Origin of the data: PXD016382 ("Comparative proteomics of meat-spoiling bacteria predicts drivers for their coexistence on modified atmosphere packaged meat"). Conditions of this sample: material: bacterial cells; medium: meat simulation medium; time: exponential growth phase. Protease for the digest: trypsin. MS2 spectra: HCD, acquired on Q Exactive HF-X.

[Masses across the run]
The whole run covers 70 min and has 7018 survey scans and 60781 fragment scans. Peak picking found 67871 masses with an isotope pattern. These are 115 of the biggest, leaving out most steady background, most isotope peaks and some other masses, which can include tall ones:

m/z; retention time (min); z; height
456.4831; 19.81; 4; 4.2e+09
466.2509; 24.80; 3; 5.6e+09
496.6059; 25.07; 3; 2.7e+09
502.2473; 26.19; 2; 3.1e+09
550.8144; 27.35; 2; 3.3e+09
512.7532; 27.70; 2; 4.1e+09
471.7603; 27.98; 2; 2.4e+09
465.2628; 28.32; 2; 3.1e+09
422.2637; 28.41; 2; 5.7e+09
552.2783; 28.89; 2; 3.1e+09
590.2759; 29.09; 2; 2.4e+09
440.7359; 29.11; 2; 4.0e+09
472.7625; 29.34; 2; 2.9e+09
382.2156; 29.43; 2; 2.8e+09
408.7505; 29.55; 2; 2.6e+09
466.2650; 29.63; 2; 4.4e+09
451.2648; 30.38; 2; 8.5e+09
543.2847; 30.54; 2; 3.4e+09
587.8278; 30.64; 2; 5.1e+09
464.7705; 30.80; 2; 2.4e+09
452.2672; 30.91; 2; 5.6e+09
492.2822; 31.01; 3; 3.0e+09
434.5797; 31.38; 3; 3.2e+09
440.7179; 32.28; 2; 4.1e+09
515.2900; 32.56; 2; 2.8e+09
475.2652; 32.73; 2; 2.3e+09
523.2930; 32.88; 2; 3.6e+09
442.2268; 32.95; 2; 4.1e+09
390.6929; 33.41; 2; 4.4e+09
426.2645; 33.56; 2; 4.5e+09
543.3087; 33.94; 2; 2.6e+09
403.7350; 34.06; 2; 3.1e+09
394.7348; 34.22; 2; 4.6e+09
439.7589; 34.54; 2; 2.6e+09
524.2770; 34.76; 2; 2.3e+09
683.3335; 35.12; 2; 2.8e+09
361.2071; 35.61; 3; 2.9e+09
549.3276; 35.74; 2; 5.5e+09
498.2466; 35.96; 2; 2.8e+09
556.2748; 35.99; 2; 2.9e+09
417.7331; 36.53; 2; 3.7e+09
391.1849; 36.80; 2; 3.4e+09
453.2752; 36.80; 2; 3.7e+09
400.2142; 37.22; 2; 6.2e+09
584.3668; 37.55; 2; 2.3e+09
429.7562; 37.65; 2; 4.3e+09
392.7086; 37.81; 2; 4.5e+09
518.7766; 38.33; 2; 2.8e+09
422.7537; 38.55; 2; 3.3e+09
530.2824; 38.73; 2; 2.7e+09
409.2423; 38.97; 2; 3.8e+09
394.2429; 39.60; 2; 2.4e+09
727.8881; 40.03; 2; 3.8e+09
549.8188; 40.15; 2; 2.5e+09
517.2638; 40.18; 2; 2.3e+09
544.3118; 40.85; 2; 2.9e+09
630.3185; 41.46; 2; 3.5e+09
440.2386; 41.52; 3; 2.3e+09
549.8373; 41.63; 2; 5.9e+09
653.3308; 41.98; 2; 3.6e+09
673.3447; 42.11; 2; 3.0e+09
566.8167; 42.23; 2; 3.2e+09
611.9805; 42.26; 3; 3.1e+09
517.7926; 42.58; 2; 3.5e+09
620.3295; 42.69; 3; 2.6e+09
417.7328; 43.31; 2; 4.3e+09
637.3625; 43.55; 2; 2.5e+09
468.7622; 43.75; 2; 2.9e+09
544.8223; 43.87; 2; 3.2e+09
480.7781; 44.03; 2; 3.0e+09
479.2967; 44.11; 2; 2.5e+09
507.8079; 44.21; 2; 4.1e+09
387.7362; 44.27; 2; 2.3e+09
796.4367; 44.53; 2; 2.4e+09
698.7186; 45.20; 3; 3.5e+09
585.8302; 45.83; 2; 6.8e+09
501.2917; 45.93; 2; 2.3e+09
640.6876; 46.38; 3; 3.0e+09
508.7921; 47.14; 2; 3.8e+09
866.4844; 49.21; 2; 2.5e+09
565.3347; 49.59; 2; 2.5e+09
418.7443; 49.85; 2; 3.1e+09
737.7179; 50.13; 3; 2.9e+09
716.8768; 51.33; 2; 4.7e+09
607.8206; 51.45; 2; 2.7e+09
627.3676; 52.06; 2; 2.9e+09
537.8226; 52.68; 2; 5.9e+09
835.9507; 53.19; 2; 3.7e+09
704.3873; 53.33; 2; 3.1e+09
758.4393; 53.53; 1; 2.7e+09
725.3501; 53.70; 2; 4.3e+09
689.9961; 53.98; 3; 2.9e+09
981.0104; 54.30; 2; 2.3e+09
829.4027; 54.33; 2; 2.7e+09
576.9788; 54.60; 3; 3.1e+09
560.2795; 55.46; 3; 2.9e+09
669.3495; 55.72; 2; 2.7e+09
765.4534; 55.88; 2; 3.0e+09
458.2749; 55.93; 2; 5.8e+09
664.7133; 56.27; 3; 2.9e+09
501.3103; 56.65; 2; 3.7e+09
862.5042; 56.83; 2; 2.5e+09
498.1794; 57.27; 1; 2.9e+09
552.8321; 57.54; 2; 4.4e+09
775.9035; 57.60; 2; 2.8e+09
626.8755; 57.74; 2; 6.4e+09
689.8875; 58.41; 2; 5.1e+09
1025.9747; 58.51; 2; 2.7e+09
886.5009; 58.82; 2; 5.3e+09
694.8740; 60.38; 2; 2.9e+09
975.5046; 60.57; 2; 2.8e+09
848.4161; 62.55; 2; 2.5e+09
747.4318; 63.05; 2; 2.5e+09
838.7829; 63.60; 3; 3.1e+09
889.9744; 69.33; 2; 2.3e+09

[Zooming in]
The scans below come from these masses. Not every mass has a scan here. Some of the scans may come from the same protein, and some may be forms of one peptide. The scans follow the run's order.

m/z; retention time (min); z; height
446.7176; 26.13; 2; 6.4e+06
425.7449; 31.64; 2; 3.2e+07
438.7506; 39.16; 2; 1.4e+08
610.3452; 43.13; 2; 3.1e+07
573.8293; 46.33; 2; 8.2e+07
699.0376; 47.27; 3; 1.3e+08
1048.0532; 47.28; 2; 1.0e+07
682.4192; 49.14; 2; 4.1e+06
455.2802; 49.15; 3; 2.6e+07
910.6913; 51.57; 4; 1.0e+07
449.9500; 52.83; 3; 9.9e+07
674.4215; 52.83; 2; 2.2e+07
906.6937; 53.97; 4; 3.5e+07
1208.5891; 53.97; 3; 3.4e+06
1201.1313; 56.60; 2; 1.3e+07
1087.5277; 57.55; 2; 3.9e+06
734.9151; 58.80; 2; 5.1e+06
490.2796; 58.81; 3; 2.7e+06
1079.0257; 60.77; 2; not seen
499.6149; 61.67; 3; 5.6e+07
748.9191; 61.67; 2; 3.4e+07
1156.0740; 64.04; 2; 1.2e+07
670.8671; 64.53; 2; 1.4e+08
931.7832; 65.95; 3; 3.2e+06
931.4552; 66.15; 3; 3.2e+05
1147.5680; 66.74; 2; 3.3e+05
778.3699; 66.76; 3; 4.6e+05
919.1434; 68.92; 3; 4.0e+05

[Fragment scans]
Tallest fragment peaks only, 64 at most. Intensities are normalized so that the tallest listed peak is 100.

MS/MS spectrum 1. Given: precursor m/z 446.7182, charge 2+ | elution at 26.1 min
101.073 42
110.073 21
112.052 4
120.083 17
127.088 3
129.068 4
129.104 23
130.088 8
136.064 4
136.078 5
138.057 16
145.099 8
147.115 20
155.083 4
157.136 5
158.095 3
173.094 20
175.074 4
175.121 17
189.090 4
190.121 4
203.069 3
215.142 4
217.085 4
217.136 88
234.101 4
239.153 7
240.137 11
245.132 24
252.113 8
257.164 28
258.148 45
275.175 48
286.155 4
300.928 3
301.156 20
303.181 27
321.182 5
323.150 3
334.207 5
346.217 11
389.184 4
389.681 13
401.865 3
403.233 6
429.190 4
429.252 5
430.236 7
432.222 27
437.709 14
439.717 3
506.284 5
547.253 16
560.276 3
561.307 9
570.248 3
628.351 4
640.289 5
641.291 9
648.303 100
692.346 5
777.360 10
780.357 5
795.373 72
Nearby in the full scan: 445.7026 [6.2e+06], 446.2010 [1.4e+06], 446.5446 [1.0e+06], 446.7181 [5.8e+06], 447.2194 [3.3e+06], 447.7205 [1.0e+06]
Rank 1: PFTDEQR, probability 0.99
From: DNA-directed RNA polymerase subunit beta' (rpoC, A0AB35G0Q7)
Peak assignments: [(175.12, "y1"), (303.18, "y2"), (432.22, "y3"), (547.25, "y4"), (648.30, "y5"), (795.37, "y6"), (245.13, "b2"), (158.10, "y1-NH3"), (286.16, "y2-NH3"), (777.36, "y6-H2O"), (389.18, "y6-H2O^2"), (389.68, "y6-NH3^2"), (217.14, "a2"), (437.71, "precursor-H2O^2"), (189.09, "TD-CO internal"), (217.09, "TD internal"), (101.07, "Imm-Q"), (120.08, "Imm-F")]

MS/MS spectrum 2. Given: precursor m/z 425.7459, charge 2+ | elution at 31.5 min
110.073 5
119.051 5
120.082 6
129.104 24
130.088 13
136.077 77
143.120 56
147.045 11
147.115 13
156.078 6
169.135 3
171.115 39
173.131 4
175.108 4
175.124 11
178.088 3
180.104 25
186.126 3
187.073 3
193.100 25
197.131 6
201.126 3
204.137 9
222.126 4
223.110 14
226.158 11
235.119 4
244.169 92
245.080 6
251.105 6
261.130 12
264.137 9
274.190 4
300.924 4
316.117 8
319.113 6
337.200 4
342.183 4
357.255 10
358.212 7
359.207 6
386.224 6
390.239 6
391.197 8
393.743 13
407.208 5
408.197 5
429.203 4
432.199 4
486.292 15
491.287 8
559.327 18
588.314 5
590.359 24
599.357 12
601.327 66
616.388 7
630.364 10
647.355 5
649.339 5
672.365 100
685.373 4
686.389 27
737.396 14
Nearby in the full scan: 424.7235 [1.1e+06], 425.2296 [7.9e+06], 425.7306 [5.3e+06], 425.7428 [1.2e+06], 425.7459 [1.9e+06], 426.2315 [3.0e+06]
Rank 1: IM[+15.9949]VTSVGK, probability 0.90
From: DNA-directed RNA polymerase subunit beta' (rpoC, A0AB35G0Q7)
Peak assignments: [(147.12, "y1"), (204.14, "y2"), (390.24, "y4"), (491.29, "y5"), (590.36, "y6"), (737.40, "y7"), (261.13, "b2"), (647.36, "b6"), (129.10, "y1-H2O"), (130.09, "y1-NH3"), (186.13, "y2-H2O"), (197.13, "b2-CH4SO"), (393.74, "precursor-CH4SO^2")]

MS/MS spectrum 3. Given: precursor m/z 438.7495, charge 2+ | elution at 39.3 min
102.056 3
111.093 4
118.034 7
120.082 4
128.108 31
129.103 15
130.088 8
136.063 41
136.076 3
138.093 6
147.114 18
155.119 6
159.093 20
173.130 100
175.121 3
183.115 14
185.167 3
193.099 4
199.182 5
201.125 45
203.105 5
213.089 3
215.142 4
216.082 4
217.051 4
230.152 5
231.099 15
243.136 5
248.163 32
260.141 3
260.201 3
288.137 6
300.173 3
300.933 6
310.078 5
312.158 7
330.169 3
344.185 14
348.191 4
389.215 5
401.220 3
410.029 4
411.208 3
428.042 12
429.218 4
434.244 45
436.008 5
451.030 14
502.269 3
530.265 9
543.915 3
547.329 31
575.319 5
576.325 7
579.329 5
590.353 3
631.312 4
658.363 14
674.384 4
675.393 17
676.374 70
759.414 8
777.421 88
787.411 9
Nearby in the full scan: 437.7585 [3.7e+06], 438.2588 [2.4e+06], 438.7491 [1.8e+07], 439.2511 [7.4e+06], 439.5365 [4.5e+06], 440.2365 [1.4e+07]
Rank 1: VTEIWTK, probability 0.99
From: DNA-directed RNA polymerase subunit beta' (rpoC, A0AB35G0Q7)
Peak assignments: [(147.11, "y1"), (248.16, "y2"), (434.24, "y3"), (547.33, "y4"), (676.37, "y5"), (777.42, "y6"), (389.22, "y6^2"), (201.13, "b2"), (330.17, "b3"), (129.10, "y1-H2O"), (130.09, "y1-NH3"), (230.15, "y2-H2O"), (658.36, "y5-H2O"), (759.41, "y6-H2O"), (183.12, "b2-H2O"), (312.16, "b3-H2O"), (173.13, "a2"), (203.11, "TE-CO internal"), (213.09, "TE-H2O internal"), (215.14, "EI-CO internal"), (231.10, "TE internal"), (243.14, "EI internal"), (260.14, "WT-CO internal"), (288.14, "WT internal"), (300.17, "IW internal"), (344.19, "TEI internal"), (401.22, "IWT internal"), (411.21, "EIW-H2O internal"), (429.22, "EIW internal"), (530.27, "TEIW internal"), (102.06, "Imm-E"), (159.09, "Imm-W")]

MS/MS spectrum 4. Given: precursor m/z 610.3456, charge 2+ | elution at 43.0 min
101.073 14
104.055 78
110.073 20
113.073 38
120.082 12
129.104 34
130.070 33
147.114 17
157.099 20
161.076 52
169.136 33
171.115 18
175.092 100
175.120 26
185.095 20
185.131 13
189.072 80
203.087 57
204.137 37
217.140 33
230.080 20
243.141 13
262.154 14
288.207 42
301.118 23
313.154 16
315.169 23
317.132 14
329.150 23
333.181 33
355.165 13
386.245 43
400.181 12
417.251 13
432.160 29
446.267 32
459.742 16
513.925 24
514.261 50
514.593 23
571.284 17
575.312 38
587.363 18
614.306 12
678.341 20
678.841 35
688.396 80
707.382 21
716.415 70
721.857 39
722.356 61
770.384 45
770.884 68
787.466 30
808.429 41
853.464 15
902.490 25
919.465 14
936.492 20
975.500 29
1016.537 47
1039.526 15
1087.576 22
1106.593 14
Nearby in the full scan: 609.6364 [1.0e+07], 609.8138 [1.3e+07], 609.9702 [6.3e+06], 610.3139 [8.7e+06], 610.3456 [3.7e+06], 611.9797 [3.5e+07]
Rank 1: IGIQTSSFPAAK, probability 0.90
From: DNA-directed RNA polymerase subunit beta' (rpoC, A0AB35G0Q7)
Peak assignments: [(147.11, "y1"), (386.25, "y4"), (707.38, "y7"), (808.43, "y8"), (936.49, "y9"), (1106.59, "y11"), (171.12, "b2"), (129.10, "y1-H2O"), (919.47, "y9-NH3"), (459.74, "y9-H2O^2"), (101.07, "Imm-Q"), (120.08, "Imm-F")]

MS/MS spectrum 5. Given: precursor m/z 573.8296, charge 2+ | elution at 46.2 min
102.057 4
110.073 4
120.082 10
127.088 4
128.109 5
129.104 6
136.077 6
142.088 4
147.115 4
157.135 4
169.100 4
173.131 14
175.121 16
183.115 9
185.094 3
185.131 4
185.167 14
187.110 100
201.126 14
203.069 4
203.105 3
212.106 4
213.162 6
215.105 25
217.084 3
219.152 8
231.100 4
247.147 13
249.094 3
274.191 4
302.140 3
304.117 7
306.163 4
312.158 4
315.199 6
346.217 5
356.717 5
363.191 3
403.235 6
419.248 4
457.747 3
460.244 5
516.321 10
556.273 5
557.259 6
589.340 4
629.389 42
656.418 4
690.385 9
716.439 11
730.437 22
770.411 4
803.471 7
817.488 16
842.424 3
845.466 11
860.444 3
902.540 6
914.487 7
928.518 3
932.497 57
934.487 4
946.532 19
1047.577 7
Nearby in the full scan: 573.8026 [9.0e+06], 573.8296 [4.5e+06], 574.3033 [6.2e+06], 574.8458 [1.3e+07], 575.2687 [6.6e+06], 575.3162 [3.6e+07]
Rank 1: VTETSLLLDR, probability 0.99
From: DNA-directed RNA polymerase subunit beta' (rpoC, A0AB35G0Q7)
Peak assignments: [(175.12, "y1"), (403.24, "y3"), (516.32, "y4"), (716.44, "y6"), (817.49, "y7"), (946.53, "y8"), (1047.58, "y9"), (201.13, "b2"), (928.52, "y8-H2O"), (183.12, "b2-H2O"), (312.16, "b3-H2O"), (173.13, "a2"), (102.06, "Imm-E")]
Apparently also in the isolation window: DVSDTPIIMR, 2+, precursor 573.80. Ions: b2 215.11, b3 302.14, y2 306.16, y3 419.25, y5 629.39, y6 730.44, y7 845.47, y8 932.50

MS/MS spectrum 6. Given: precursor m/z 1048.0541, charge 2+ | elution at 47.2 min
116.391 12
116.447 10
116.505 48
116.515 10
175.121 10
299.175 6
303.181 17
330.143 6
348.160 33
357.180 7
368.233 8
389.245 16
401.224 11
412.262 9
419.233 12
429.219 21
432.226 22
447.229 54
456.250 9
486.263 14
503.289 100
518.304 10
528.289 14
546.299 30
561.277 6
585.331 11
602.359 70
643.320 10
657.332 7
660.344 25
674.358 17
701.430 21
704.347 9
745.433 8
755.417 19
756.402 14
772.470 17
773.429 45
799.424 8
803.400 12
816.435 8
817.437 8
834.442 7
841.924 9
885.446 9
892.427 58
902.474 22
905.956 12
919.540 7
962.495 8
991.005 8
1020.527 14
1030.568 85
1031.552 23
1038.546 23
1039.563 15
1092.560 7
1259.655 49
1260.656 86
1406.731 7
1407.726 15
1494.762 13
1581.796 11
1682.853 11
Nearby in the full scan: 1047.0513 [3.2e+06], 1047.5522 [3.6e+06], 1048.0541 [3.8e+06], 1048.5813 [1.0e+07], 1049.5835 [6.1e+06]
Rank 1: IGIQTSSFPAAKPFTDEQR picked at isotope +2, probability 0.90
From: DNA-directed RNA polymerase subunit beta' (rpoC, A0AB35G0Q7)
Peak assignments: [(175.12, "y1"), (303.18, "y2"), (432.23, "y3"), (892.43, "y7"), (1020.53, "y8"), (1259.66, "y11"), (1406.73, "y12"), (412.26, "b4"), (834.44, "b8"), (816.44, "b8-H2O"), (1038.55, "precursor-NH3^2"), (817.44, "b8-H2O+i"), (1260.66, "y11+i"), (1407.73, "y12+i")]

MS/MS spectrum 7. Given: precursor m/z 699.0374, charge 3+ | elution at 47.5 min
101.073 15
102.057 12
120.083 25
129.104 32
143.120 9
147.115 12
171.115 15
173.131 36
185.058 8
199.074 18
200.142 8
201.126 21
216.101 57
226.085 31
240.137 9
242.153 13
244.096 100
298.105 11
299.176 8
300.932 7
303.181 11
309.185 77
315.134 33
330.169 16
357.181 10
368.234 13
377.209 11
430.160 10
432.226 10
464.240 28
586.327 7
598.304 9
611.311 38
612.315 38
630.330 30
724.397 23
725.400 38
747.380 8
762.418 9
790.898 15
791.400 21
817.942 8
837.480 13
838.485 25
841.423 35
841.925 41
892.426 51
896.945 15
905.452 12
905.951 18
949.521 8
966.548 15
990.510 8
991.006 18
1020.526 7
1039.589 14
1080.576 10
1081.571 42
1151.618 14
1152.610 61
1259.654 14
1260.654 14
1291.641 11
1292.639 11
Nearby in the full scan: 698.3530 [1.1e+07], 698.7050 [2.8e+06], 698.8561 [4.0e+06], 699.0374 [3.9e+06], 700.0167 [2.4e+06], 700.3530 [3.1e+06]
Rank 1: IGIQTSSFPAAKPFTDEQR picked at isotope +2, probability 0.99
From: DNA-directed RNA polymerase subunit beta' (rpoC, A0AB35G0Q7)
Peak assignments: [(303.18, "y2"), (432.23, "y3"), (892.43, "y7"), (1020.53, "y8"), (1259.65, "y11"), (630.33, "y11^2"), (747.38, "y13^2"), (790.90, "y14^2"), (841.42, "y15^2"), (905.45, "y16^2"), (990.51, "y18^2"), (171.12, "b2"), (896.95, "y16-NH3^2"), (143.12, "a2"), (101.07, "Imm-Q"), (102.06, "Imm-E"), (120.08, "Imm-F"), (791.40, "y14^2+i"), (841.93, "y15^2+i"), (905.95, "y16^2+i"), (991.01, "y18^2+i"), (1260.65, "y11+i")]

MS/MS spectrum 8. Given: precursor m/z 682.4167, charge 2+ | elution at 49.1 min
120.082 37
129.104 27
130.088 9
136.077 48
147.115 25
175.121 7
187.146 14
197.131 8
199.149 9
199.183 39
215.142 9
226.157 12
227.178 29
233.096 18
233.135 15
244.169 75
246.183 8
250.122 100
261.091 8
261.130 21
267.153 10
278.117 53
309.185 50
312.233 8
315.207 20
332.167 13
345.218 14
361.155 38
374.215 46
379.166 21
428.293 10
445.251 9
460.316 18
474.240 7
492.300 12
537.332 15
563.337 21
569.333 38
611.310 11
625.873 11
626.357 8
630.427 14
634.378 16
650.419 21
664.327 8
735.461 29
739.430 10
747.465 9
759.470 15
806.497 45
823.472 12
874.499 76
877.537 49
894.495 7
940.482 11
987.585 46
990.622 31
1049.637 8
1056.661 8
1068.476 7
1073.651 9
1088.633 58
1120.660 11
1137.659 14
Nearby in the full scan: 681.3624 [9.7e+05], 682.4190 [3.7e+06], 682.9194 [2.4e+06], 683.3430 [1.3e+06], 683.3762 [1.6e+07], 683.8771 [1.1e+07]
Rank 1: LLM[+15.9949]LAAGHILAPK, probability 0.99
From: DNA-directed RNA polymerase subunit beta' (rpoC, A0AB35G0Q7)
Peak assignments: [(147.12, "y1"), (244.17, "y2"), (315.21, "y3"), (428.29, "y4"), (735.46, "y7"), (806.50, "y8"), (877.54, "y9"), (990.62, "y10"), (1137.66, "y11"), (569.33, "y11^2"), (625.87, "y12^2"), (227.18, "b2"), (374.22, "b3"), (1049.64, "b10"), (1120.66, "b11"), (129.10, "y1-H2O"), (130.09, "y1-NH3"), (226.16, "y2-H2O"), (537.33, "y11-CH4SO^2"), (199.18, "a2"), (650.42, "precursor-CH4SO^2"), (332.17, "M[+15.9949]LA internal"), (445.25, "LM[+15.9949]LA internal")]

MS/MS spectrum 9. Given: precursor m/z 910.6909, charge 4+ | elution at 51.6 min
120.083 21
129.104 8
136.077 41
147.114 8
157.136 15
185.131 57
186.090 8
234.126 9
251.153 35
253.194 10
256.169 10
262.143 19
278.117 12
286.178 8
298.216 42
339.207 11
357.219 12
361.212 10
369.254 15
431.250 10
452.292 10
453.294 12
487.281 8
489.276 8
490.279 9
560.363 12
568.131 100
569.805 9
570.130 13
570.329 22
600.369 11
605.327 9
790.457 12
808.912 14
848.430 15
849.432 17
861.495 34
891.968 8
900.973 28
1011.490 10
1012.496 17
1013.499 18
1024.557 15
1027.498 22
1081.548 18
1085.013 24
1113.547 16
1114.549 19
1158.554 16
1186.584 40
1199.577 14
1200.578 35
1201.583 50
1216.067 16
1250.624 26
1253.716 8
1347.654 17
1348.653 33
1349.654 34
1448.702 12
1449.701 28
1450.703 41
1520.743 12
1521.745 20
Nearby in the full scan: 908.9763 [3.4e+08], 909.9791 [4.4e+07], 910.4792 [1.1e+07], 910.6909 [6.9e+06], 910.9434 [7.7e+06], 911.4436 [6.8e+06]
Rank 1: LHPLVTEAYNADFDGDQM[+15.9949]AIHVPLSDEAQAEAR, probability 0.90
From: DNA-directed RNA polymerase subunit beta' (rpoC, A0AB35G0Q7)
Peak assignments: [(1186.58, "y11"), (1027.50, "y19^2"), (1085.01, "y20^2"), (1158.55, "y21^2"), (1216.07, "y22^2"), (251.15, "b2"), (560.36, "b5"), (790.46, "b7"), (861.50, "b8"), (431.25, "b8^2"), (1024.56, "b9"), (569.81, "b10^2"), (605.33, "b11^2"), (120.08, "Imm-F"), (136.08, "Imm-Y")]

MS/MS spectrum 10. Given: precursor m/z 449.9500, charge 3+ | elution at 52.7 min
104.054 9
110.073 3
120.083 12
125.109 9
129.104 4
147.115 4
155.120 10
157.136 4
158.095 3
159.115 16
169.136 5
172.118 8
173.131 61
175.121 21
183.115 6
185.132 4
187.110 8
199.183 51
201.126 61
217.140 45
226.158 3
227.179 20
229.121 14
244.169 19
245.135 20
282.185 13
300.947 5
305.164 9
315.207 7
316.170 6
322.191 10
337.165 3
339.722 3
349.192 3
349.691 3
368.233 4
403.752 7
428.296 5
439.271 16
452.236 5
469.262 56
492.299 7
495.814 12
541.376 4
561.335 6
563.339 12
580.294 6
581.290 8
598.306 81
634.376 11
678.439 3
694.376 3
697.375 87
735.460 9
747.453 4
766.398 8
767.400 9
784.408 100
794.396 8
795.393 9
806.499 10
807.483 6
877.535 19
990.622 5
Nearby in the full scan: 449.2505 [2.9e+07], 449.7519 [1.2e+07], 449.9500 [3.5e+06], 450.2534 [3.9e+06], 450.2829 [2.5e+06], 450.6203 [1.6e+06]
Compared with scan 8, the neutral mass is about 15.99 Da lighter. The peaks in common include that scan's y1, y2, y3, y4, y7, y8, y9 and y10. Moved by the same mass, divided by the ion's charge: that scan's y11^2 to 561.34.
Rank 1: LLMLAAGHILAPK, probability 0.99
From: DNA-directed RNA polymerase subunit beta' (rpoC, A0AB35G0Q7)
Peak assignments: [(147.12, "y1"), (244.17, "y2"), (315.21, "y3"), (428.30, "y4"), (541.38, "y5"), (678.44, "y6"), (339.72, "y6^2"), (735.46, "y7"), (368.23, "y7^2"), (806.50, "y8"), (403.75, "y8^2"), (877.54, "y9"), (439.27, "y9^2"), (990.62, "y10"), (495.81, "y10^2"), (561.34, "y11^2"), (227.18, "b2"), (129.10, "y1-H2O"), (226.16, "y2-H2O"), (199.18, "a2"), (282.19, "LAP internal"), (337.17, "AAGH internal"), (104.05, "Imm-M"), (110.07, "Imm-H")]

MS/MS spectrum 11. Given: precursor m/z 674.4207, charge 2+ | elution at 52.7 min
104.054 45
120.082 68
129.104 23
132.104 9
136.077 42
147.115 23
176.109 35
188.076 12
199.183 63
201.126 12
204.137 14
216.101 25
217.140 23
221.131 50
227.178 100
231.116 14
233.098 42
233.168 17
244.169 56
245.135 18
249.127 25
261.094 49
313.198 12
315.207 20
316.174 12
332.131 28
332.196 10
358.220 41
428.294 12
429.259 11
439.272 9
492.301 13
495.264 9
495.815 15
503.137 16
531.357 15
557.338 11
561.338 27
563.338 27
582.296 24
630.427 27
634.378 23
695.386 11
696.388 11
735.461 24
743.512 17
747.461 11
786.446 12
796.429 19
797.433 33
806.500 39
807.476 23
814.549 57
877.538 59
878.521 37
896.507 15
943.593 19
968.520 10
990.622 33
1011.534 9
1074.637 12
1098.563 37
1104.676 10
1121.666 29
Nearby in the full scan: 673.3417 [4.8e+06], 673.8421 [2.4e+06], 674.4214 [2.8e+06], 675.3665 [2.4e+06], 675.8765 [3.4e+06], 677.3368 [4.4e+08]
Same neutral mass as scan 10, at another charge and at about the same time. Recurring here: that scan's y4, y7, y8, y9, y9^2, y10, y10^2 and y11^2.
Rank 1: LLMLAAGHILAPK, probability 0.99
From: DNA-directed RNA polymerase subunit beta' (rpoC, A0AB35G0Q7)
Peak assignments: [(147.12, "y1"), (244.17, "y2"), (315.21, "y3"), (428.29, "y4"), (735.46, "y7"), (806.50, "y8"), (877.54, "y9"), (439.27, "y9^2"), (990.62, "y10"), (495.82, "y10^2"), (1121.67, "y11"), (561.34, "y11^2"), (227.18, "b2"), (358.22, "b3"), (1104.68, "b11"), (129.10, "y1-H2O"), (199.18, "a2"), (316.17, "MLA internal"), (429.26, "LMLA internal"), (104.05, "Imm-M")]
Apparently also in the isolation window: FTSDVTLSYQGK, 2+, precursor 673.34. Ions: y2 204.14, b2 249.13, y3 332.20, y4 495.26, y5 582.30, y6 695.39, y7 796.43

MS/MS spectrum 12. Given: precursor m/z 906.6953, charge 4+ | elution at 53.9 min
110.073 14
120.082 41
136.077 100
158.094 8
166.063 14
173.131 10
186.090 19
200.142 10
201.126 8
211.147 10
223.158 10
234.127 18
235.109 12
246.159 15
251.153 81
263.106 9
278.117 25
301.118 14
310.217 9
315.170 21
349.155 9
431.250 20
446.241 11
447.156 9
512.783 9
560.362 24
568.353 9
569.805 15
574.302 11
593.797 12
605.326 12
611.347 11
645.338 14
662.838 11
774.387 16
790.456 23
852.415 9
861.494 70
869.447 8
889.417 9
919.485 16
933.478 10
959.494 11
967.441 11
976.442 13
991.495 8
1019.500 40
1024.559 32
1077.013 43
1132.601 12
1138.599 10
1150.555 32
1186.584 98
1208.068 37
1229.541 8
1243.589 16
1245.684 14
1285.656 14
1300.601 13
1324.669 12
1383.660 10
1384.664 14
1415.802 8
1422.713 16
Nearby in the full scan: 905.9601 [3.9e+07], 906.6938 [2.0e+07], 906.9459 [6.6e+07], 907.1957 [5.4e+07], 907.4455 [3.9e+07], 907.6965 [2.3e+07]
Relative to scan 9, the neutral mass is about 15.98 Da lighter. Shared peaks include scan 9's b5, b7, b8, b8^2, b9, b10^2, b11^2 and y11. Moved by the same mass, divided by the ion's charge: that scan's y19^2 to 1019.50, y20^2 to 1077.01, y21^2 to 1150.56, y22^2 to 1208.07.
Rank 1: LHPLVTEAYNADFDGDQMAIHVPLSDEAQAEAR, probability 0.99
From: DNA-directed RNA polymerase subunit beta' (rpoC, A0AB35G0Q7)
Peak assignments: [(246.16, "y2"), (446.24, "y4"), (574.30, "y5"), (645.34, "y6"), (774.39, "y7"), (889.42, "y8"), (976.44, "y9"), (1186.58, "y11"), (593.80, "y11^2"), (1285.66, "y12"), (1422.71, "y13"), (869.45, "y16^2"), (933.48, "y17^2"), (1019.50, "y19^2"), (1077.01, "y20^2"), (1150.56, "y21^2"), (1208.07, "y22^2"), (1243.59, "y23^2"), (1300.60, "y24^2"), (251.15, "b2"), (560.36, "b5"), (790.46, "b7"), (861.49, "b8"), (431.25, "b8^2"), (1024.56, "b9"), (512.78, "b9^2"), (1138.60, "b10"), (569.81, "b10^2"), (605.33, "b11^2"), (1324.67, "b12"), (662.84, "b12^2"), (158.09, "y1-NH3"), (223.16, "a2"), (173.13, "VT-CO internal"), (186.09, "NA internal"), (201.13, "VT internal"), (211.15, "PL internal"), (235.11, "AY internal"), (263.11, "DF internal"), (278.12, "YN internal"), (301.12, "NAD internal"), (310.22, "PLV internal"), (349.16, "AYN internal"), (611.35, "PLVTEA internal"), (110.07, "Imm-H"), (120.08, "Imm-F"), (136.08, "Imm-Y")]
Apparently also in the isolation window: LAGGVAVINVGAATETELK, 2+, precursor 907.02. Ions: b7 568.35, y9 919.49, y11 1132.60, y12 1245.68

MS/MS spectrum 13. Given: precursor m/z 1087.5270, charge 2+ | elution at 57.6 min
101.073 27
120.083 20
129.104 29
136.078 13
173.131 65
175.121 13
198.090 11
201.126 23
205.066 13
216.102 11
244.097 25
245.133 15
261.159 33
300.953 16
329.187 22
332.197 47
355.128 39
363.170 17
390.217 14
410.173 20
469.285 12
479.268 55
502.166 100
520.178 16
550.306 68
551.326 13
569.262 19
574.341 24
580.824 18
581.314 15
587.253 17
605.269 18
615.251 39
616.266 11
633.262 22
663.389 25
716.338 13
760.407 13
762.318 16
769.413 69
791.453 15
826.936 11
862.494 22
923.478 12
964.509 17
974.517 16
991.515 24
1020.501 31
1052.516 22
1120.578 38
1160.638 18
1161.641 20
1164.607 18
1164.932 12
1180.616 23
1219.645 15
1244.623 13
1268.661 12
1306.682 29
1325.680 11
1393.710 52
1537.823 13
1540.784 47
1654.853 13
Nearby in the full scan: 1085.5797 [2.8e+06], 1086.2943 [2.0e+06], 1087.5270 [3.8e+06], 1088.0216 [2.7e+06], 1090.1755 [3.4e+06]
Rank 1: EGEGM[+15.9949]IFSSVEEAQIAFANK picked at isotope +1, probability 0.99
From: DNA-directed RNA polymerase subunit beta' (rpoC, A0AB35G0Q7)
Peak assignments: [(261.16, "y2"), (332.20, "y3"), (479.27, "y4"), (550.31, "y5"), (663.39, "y6"), (791.45, "y7"), (862.49, "y8"), (1120.58, "y10"), (1219.65, "y11"), (1306.68, "y12"), (1393.71, "y13"), (1540.78, "y14"), (520.18, "b5"), (633.26, "b6"), (129.10, "y1-H2O"), (974.52, "y9-NH3"), (355.13, "b4-H2O"), (502.17, "b5-H2O"), (569.26, "b6-CH4SO"), (615.25, "b6-H2O"), (716.34, "b7-CH4SO"), (762.32, "b7-H2O"), (605.27, "a6"), (205.07, "GM[+15.9949] internal"), (244.10, "GEG internal"), (101.07, "Imm-Q"), (120.08, "Imm-F")]

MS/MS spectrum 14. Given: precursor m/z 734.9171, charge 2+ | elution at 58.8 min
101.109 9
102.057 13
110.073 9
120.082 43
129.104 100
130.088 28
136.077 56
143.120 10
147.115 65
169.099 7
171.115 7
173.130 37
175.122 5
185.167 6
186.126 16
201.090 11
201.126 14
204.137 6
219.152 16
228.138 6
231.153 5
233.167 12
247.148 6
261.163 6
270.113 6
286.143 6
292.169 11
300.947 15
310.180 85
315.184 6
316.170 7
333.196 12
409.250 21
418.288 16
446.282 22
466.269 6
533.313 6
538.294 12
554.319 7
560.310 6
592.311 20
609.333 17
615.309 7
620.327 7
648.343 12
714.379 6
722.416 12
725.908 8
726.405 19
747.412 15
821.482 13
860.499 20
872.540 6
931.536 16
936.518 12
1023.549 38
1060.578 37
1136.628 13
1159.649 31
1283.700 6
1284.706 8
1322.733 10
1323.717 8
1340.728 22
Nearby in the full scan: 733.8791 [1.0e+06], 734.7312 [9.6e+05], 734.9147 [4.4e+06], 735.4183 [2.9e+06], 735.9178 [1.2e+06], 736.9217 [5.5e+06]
Rank 1: KGFLSDVIAEVYK, probability 0.99
From: DNA-directed RNA polymerase subunit beta' (rpoC, A0AB35G0Q7)
Peak assignments: [(147.12, "y1"), (310.18, "y2"), (409.25, "y3"), (538.29, "y4"), (609.33, "y5"), (722.42, "y6"), (821.48, "y7"), (936.52, "y8"), (1023.55, "y9"), (1136.63, "y10"), (1283.70, "y11"), (1340.73, "y12"), (186.13, "b2"), (333.20, "b3"), (446.28, "b4"), (533.31, "b5"), (648.34, "b6"), (747.41, "b7"), (860.50, "b8"), (931.54, "b9"), (466.27, "b9^2"), (1060.58, "b10"), (1159.65, "b11"), (129.10, "y1-H2O"), (130.09, "y1-NH3"), (292.17, "y2-H2O"), (592.31, "y5-NH3"), (560.31, "y10-NH3^2"), (169.10, "b2-NH3"), (315.18, "b3-H2O"), (316.17, "b3-NH3"), (101.11, "a1"), (418.29, "a4"), (725.91, "precursor-H2O^2"), (726.41, "precursor-NH3^2"), (173.13, "LS-CO internal"), (201.09, "AE internal"), (201.13, "LS internal"), (233.17, "FL-CO internal"), (261.16, "FL internal"), (102.06, "Imm-E"), (120.08, "Imm-F"), (136.08, "Imm-Y"), (1284.71, "y11+i")]

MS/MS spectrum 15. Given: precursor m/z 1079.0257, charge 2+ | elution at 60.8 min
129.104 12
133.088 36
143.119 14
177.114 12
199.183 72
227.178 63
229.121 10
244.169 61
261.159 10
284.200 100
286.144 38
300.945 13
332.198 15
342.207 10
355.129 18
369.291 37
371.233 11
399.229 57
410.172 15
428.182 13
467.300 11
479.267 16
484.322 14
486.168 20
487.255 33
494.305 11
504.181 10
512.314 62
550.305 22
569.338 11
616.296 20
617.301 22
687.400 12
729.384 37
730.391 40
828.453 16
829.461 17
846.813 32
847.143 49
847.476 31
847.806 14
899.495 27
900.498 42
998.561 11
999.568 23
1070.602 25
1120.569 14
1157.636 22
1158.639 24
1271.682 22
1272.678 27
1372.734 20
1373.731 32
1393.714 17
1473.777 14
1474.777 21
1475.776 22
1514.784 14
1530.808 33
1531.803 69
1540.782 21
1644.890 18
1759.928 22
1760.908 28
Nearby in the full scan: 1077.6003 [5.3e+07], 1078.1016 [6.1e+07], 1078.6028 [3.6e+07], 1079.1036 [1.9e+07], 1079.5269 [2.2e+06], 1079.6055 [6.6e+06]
Rank 1: EGEGMIFSSVEEAQIAFANK, probability 0.90
From: DNA-directed RNA polymerase subunit beta' (rpoC, A0AB35G0Q7)
Peak assignments: [(261.16, "y2"), (332.20, "y3"), (479.27, "y4"), (550.31, "y5"), (1120.57, "y10"), (1393.71, "y13"), (1540.78, "y14"), (504.18, "b5"), (129.10, "y1-H2O"), (355.13, "b4-H2O"), (486.17, "b5-H2O")]
Apparently also in the isolation window: IIGIDLGTTNSAVAVLEGGEPK, 2+, precursor 1077.60. Ions: b2 227.18, y2 244.17, b3 284.20, y5 487.26, b5 512.31, y7 729.38, y8 828.45, y9 899.50, b10 998.56

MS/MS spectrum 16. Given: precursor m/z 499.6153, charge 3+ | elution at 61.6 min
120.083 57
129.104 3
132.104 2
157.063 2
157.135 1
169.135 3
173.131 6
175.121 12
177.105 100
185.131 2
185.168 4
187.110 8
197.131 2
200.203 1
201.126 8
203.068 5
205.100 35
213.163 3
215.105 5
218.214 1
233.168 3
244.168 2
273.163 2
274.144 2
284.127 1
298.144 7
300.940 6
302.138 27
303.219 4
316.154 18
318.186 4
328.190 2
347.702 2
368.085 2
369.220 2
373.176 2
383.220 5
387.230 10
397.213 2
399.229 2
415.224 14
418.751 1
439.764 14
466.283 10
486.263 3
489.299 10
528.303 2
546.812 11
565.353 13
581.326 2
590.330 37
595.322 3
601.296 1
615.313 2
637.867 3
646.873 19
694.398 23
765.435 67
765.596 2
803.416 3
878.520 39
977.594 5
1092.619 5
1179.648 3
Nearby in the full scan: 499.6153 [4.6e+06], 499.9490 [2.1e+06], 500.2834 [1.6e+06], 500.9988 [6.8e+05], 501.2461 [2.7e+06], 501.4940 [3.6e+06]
Rank 1: GFLSDVIAEVYKR, probability 0.99
From: DNA-directed RNA polymerase subunit beta' (rpoC, A0AB35G0Q7)
Peak assignments: [(175.12, "y1"), (303.22, "y2"), (466.28, "y3"), (565.35, "y4"), (694.40, "y5"), (347.70, "y5^2"), (765.44, "y6"), (383.22, "y6^2"), (878.52, "y7"), (439.76, "y7^2"), (977.59, "y8"), (489.30, "y8^2"), (1092.62, "y9"), (546.81, "y9^2"), (1179.65, "y10"), (590.33, "y10^2"), (646.87, "y11^2"), (205.10, "b2"), (318.19, "b3"), (581.33, "y10-H2O^2"), (637.87, "y11-H2O^2"), (177.11, "a2"), (157.14, "IA-CO internal"), (173.13, "LS-CO internal"), (185.13, "IA internal"), (185.17, "VI-CO internal"), (187.11, "DV-CO internal"), (201.13, "LS internal"), (203.07, "SD internal"), (213.16, "VI internal"), (215.11, "DV internal"), (284.13, "SDV-H2O internal"), (298.14, "LSD-H2O internal"), (302.14, "SDV internal"), (316.15, "LSD internal"), (328.19, "DVI internal"), (399.23, "DVIA internal"), (415.22, "LSDV internal"), (120.08, "Imm-F")]

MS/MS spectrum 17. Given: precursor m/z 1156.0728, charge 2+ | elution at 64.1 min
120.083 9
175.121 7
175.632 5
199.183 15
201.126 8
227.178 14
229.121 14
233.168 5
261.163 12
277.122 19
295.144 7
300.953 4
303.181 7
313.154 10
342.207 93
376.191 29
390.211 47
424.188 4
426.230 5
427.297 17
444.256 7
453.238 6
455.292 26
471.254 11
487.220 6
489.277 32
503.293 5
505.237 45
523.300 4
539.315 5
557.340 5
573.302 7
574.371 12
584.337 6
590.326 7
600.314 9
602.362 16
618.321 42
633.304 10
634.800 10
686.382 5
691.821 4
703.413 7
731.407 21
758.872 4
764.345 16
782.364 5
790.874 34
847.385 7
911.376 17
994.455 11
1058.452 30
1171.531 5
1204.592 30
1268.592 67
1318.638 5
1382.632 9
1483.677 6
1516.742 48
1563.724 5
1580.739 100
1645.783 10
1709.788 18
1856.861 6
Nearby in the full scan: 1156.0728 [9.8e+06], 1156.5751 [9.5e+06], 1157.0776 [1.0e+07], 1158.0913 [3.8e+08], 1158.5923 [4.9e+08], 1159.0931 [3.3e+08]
Rank 1: LIDLFEPTNPIFM[+15.9949]MQDSGAR, probability 0.98
From: DNA-directed RNA polymerase subunit beta' (rpoC, A0AB35G0Q7)
Peak assignments: [(175.12, "y1"), (303.18, "y3"), (390.21, "y4"), (505.24, "y5"), (633.30, "y6"), (764.35, "y7"), (911.38, "y8"), (1058.45, "y9"), (1171.53, "y10"), (1268.59, "y11"), (634.80, "y11^2"), (1382.63, "y12"), (691.82, "y12^2"), (1483.68, "y13"), (1580.74, "y14"), (790.87, "y14^2"), (1709.79, "y15"), (1856.86, "y16"), (227.18, "b2"), (342.21, "b3"), (455.29, "b4"), (602.36, "b5"), (731.41, "b6"), (847.39, "y8-CH4SO"), (994.46, "y9-CH4SO"), (1204.59, "y11-CH4SO"), (1318.64, "y12-CH4SO"), (1516.74, "y14-CH4SO"), (1563.72, "y14-NH3"), (758.87, "y14-CH4SO^2"), (782.36, "y14-NH3^2"), (1645.78, "y15-CH4SO"), (199.18, "a2"), (427.30, "a4"), (574.37, "a5"), (703.41, "a6"), (201.13, "ID-CO internal"), (229.12, "ID internal"), (233.17, "LF-CO internal"), (261.16, "LF internal"), (277.12, "FE internal"), (295.14, "PTN-H2O internal"), (313.15, "PTN internal"), (376.19, "DLF internal"), (489.28, "IDLF internal"), (120.08, "Imm-F")]

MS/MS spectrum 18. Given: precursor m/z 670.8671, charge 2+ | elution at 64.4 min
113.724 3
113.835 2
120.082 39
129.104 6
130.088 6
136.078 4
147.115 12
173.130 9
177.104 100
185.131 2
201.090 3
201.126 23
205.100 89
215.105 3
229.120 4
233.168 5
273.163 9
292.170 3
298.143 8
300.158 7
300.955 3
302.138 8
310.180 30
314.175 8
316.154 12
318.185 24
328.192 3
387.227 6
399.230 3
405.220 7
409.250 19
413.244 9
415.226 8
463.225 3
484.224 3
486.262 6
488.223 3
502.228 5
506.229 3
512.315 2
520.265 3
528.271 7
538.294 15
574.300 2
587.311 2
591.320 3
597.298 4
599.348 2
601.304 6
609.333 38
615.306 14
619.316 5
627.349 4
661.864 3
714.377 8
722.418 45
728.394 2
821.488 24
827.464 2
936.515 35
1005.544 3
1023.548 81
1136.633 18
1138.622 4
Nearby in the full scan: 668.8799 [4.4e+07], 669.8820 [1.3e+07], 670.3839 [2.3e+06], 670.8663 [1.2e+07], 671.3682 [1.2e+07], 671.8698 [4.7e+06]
Compared with scan 14, the neutral mass is about 128.10 Da lighter. Shared peaks include that scan's y3, y4, y5, y6, y7, y8, y9 and y10. Shifted by that mass: that scan's b3 to 205.10 (b2 here), b4 to 318.19 (b3 here), b5 to 405.22 (b4 here), b7 to 619.32 (b6 here).
Rank 1: GFLSDVIAEVYK, probability 0.99
From: DNA-directed RNA polymerase subunit beta' (rpoC, A0AB35G0Q7)
Peak assignments: [(147.12, "y1"), (310.18, "y2"), (409.25, "y3"), (538.29, "y4"), (609.33, "y5"), (722.42, "y6"), (821.49, "y7"), (936.52, "y8"), (1023.55, "y9"), (1136.63, "y10"), (205.10, "b2"), (318.19, "b3"), (405.22, "b4"), (619.32, "b6"), (129.10, "y1-H2O"), (130.09, "y1-NH3"), (292.17, "y2-H2O"), (591.32, "y5-H2O"), (1005.54, "y9-H2O"), (601.30, "b6-H2O"), (177.10, "a2"), (661.86, "precursor-H2O^2"), (173.13, "LS-CO internal"), (185.13, "IA internal"), (201.09, "AE internal"), (201.13, "LS internal"), (215.11, "DV internal"), (229.12, "EV internal"), (298.14, "LSD-H2O internal"), (300.16, "AEV internal"), (302.14, "SDV internal"), (314.18, "IAE internal"), (316.15, "LSD internal"), (328.19, "DVI internal"), (399.23, "DVIA internal"), (413.24, "VIAE internal"), (415.23, "LSDV internal"), (463.23, "FLSD internal"), (120.08, "Imm-F"), (136.08, "Imm-Y")]

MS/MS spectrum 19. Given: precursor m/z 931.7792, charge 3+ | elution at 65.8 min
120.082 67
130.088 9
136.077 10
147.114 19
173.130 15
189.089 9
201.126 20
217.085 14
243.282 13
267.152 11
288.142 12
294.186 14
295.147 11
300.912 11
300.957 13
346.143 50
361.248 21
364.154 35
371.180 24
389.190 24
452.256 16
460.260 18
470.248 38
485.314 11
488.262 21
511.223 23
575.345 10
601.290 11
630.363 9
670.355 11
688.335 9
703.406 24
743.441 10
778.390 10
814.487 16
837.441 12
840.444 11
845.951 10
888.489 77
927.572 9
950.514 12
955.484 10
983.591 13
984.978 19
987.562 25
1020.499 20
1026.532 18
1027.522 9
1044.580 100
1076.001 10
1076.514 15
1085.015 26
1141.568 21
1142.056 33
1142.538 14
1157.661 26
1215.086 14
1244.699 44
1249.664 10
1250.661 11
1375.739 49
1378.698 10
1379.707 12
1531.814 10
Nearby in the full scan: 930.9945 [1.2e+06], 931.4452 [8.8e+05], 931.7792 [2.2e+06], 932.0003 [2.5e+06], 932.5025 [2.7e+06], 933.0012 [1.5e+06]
Rank 1: DTFFIEAGEDIHDYLADTSTVSAFK picked at isotope +1, probability 0.90
From: DNA-directed RNA polymerase subunit beta' (rpoC, A0AB35G0Q7)
Peak assignments: [(147.11, "y1"), (294.19, "y2"), (452.26, "y4"), (840.44, "y8"), (955.48, "y9"), (1026.53, "y10"), (984.98, "y18^2"), (1020.50, "y19^2"), (1085.02, "y20^2"), (1141.57, "y21^2"), (1215.09, "y22^2"), (217.09, "b2"), (364.15, "b3"), (511.22, "b4"), (130.09, "y1-NH3"), (1076.00, "y20-H2O^2"), (1076.51, "y20-NH3^2"), (346.14, "b3-H2O"), (189.09, "a2"), (120.08, "Imm-F"), (136.08, "Imm-Y")]

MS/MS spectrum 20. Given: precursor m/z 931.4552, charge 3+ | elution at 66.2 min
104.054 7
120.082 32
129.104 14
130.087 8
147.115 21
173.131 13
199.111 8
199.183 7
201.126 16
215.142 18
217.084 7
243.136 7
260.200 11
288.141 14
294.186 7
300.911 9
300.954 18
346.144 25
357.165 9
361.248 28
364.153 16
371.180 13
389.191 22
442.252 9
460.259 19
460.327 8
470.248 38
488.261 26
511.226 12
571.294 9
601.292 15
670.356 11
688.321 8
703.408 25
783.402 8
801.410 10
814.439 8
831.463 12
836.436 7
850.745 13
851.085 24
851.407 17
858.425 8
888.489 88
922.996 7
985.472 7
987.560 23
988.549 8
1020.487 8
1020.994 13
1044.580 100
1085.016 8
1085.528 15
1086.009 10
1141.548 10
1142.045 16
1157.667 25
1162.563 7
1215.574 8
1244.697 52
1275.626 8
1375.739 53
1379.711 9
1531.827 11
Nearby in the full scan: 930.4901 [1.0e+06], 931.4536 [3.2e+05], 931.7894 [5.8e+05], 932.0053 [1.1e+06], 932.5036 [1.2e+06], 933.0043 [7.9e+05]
Rank 1: DTFFIEAGEDIHDYLADTSTVSAFK, probability 0.90
From: DNA-directed RNA polymerase subunit beta' (rpoC, A0AB35G0Q7)
Peak assignments: [(147.12, "y1"), (294.19, "y2"), (1020.49, "y19^2"), (1085.02, "y20^2"), (1141.55, "y21^2"), (217.08, "b2"), (364.15, "b3"), (511.23, "b4"), (688.32, "b12^2"), (129.10, "y1-H2O"), (130.09, "y1-NH3"), (346.14, "b3-H2O"), (120.08, "Imm-F"), (1020.99, "y19^2+i"), (1142.05, "y21^2+i")]
Apparently also in the isolation window: SIMGVMSLGVGQGADVTIK, 2+, precursor 932.00. Ions: b2 201.13, y2 260.20, y3 361.25, b4 389.19, b5 488.26, y7 703.41, y8 831.46, y9 888.49, y10 987.56, y11 1044.58, y12 1157.67, y13 1244.70, y14 1375.74, y16 1531.83

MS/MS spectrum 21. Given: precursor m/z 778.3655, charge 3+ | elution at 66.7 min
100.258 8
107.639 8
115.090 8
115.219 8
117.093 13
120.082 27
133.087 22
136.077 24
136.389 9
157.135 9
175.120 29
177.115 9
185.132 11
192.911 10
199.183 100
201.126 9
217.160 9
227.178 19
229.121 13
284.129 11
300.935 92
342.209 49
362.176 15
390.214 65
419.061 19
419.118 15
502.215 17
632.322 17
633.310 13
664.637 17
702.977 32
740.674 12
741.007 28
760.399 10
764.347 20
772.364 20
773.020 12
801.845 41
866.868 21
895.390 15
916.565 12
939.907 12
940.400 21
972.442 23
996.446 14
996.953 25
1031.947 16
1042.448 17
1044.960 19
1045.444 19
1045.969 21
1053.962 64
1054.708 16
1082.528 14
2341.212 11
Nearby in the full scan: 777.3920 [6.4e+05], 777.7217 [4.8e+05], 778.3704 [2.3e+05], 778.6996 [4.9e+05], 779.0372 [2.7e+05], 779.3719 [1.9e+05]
Rank 1: LIDLFEPTNPIFMMQDSGAR plus a calcium ion in place of two protons (+37.947 Da), site not determined, probability 0.40
From: DNA-directed RNA polymerase subunit beta' (rpoC, A0AB35G0Q7), if the peptide is right
Peak assignments: [(175.12, "y1"), (390.21, "y4"), (633.31, "y6"), (764.35, "y7"), (895.39, "y8"), (1042.45, "y9"), (939.91, "y16^2"), (996.45, "y17^2"), (664.64, "y17^3"), (1053.96, "y18^2"), (702.98, "y18^3"), (740.67, "y19^3"), (227.18, "b2"), (342.21, "b3"), (1044.96, "y18-H2O^2"), (1045.44, "y18-NH3^2"), (199.18, "a2"), (772.36, "precursor-H2O^3"), (201.13, "ID-CO internal"), (229.12, "ID internal"), (120.08, "Imm-F"), (741.01, "y19^3+i"), (996.95, "y17^2+i")]

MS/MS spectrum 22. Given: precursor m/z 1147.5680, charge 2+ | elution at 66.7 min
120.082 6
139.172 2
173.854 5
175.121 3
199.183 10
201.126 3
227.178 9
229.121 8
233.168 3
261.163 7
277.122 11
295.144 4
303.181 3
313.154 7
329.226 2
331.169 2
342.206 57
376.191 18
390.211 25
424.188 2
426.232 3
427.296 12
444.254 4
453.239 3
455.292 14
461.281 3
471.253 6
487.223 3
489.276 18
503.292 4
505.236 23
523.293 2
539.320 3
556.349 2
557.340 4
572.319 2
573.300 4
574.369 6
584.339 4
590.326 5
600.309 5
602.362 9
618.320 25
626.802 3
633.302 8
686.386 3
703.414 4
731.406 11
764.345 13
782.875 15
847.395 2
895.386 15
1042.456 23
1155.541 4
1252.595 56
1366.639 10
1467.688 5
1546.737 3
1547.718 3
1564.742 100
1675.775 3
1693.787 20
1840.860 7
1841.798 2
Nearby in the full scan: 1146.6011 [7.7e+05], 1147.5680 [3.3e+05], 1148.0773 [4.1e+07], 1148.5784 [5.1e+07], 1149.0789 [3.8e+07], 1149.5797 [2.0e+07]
Against scan 17, this peptide measures about 17.01 Da lighter. The peaks in common include that scan's b4, b5, b6, y1, y3, y4, y6 and y7.
Rank 1: LIDLFEP[+15.9949]TN[-17.0265]PIFMMQDSGAR, probability 0.75
From: DNA-directed RNA polymerase subunit beta' (rpoC, A0AB35G0Q7), if the peptide is right
Peak assignments: [(175.12, "y1"), (303.18, "y3"), (390.21, "y4"), (633.30, "y6"), (764.35, "y7"), (895.39, "y8"), (1042.46, "y9"), (1155.54, "y10"), (1252.60, "y11"), (626.80, "y11^2"), (227.18, "b2"), (342.21, "b3"), (455.29, "b4"), (602.36, "b5"), (731.41, "b6"), (199.18, "a2"), (427.30, "a4"), (574.37, "a5"), (703.41, "a6"), (201.13, "ID-CO internal"), (229.12, "ID internal"), (233.17, "LF-CO internal"), (261.16, "LF internal"), (277.12, "FE internal"), (376.19, "DLF internal"), (489.28, "IDLF internal"), (505.24, "DLFE internal"), (120.08, "Imm-F")]

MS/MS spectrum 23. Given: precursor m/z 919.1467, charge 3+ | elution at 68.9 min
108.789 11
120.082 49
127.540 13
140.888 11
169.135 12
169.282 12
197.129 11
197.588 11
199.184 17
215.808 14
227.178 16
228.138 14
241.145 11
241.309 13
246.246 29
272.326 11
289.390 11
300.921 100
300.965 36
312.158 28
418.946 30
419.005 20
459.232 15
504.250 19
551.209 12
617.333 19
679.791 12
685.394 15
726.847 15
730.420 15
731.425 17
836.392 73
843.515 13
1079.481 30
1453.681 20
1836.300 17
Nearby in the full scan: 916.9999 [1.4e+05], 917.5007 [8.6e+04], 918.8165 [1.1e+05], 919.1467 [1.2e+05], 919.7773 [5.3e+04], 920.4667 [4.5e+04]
Rank 1: LIFNEILPVDFPYINEPSEDNFK picked at isotope +2, probability 0.90
From: DNA-directed RNA polymerase subunit beta' (rpoC, A0AB35G0Q7)
Peak assignments: [(836.39, "y7"), (1079.48, "y9"), (726.85, "y12^2"), (227.18, "b2"), (617.33, "b5"), (730.42, "b6"), (843.52, "b7"), (199.18, "a2"), (312.16, "PVD internal"), (459.23, "PVDF internal"), (504.25, "IFNE internal"), (120.08, "Imm-F"), (731.43, "b6+i")]

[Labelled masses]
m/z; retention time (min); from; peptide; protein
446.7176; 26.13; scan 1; PFTDEQR; rpoC
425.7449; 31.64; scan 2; IM[+15.9949]VTSVGK; rpoC
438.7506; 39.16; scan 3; VTEIWTK; rpoC
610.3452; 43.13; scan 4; IGIQTSSFPAAK; rpoC
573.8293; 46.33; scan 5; VTETSLLLDR; rpoC
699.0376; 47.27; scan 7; IGIQTSSFPAAKPFTDEQR picked at isotope +2; rpoC
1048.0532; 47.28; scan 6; IGIQTSSFPAAKPFTDEQR picked at isotope +2; rpoC
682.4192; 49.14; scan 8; LLM[+15.9949]LAAGHILAPK; rpoC
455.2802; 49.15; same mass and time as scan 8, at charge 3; LLM[+15.9949]LAAGHILAPK; rpoC
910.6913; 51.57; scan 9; LHPLVTEAYNADFDGDQM[+15.9949]AIHVPLSDEAQAEAR; rpoC
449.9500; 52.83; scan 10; LLMLAAGHILAPK; rpoC
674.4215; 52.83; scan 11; LLMLAAGHILAPK; rpoC
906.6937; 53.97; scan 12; LHPLVTEAYNADFDGDQMAIHVPLSDEAQAEAR; rpoC
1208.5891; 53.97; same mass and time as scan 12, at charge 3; LHPLVTEAYNADFDGDQMAIHVPLSDEAQAEAR; rpoC
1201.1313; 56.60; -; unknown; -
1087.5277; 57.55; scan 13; EGEGM[+15.9949]IFSSVEEAQIAFANK picked at isotope +1; rpoC
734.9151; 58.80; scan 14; KGFLSDVIAEVYK; rpoC
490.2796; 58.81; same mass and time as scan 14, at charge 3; KGFLSDVIAEVYK; rpoC
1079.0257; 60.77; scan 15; EGEGMIFSSVEEAQIAFANK; rpoC
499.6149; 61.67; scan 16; GFLSDVIAEVYKR; rpoC
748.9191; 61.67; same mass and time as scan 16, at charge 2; GFLSDVIAEVYKR; rpoC
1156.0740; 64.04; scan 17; LIDLFEPTNPIFM[+15.9949]MQDSGAR; rpoC
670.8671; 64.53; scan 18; GFLSDVIAEVYK; rpoC
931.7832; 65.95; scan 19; DTFFIEAGEDIHDYLADTSTVSAFK picked at isotope +1; rpoC
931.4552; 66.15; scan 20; DTFFIEAGEDIHDYLADTSTVSAFK; rpoC
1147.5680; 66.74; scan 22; LIDLFEP[+15.9949]TN[-17.0265]PIFMMQDSGAR (uncertain); rpoC, if the peptide is right
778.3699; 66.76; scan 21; LIDLFEPTNPIFMMQDSGAR + a calcium ion in place of two protons (+37.947 Da) (site open) (only a guess); rpoC, if the peptide is right
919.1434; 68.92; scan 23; LIFNEILPVDFPYINEPSEDNFK picked at isotope +2; rpoC

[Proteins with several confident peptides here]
- Scans 1, 2, 3, 4, 5, 6, 7, 8, 9, 10, 11, 12, 13, 14, 15, 16, 17, 18, 19, 20 and 23: 15 peptides of DNA-directed RNA polymerase subunit beta' (rpoC, A0AB35G0Q7). These scans cover residues 439-484, 511-530, 538-556, 559-589, 593-631, 634-643, 702-708 and 717-736 of its 1220 residues. Scans 21 and 22 may belong here too.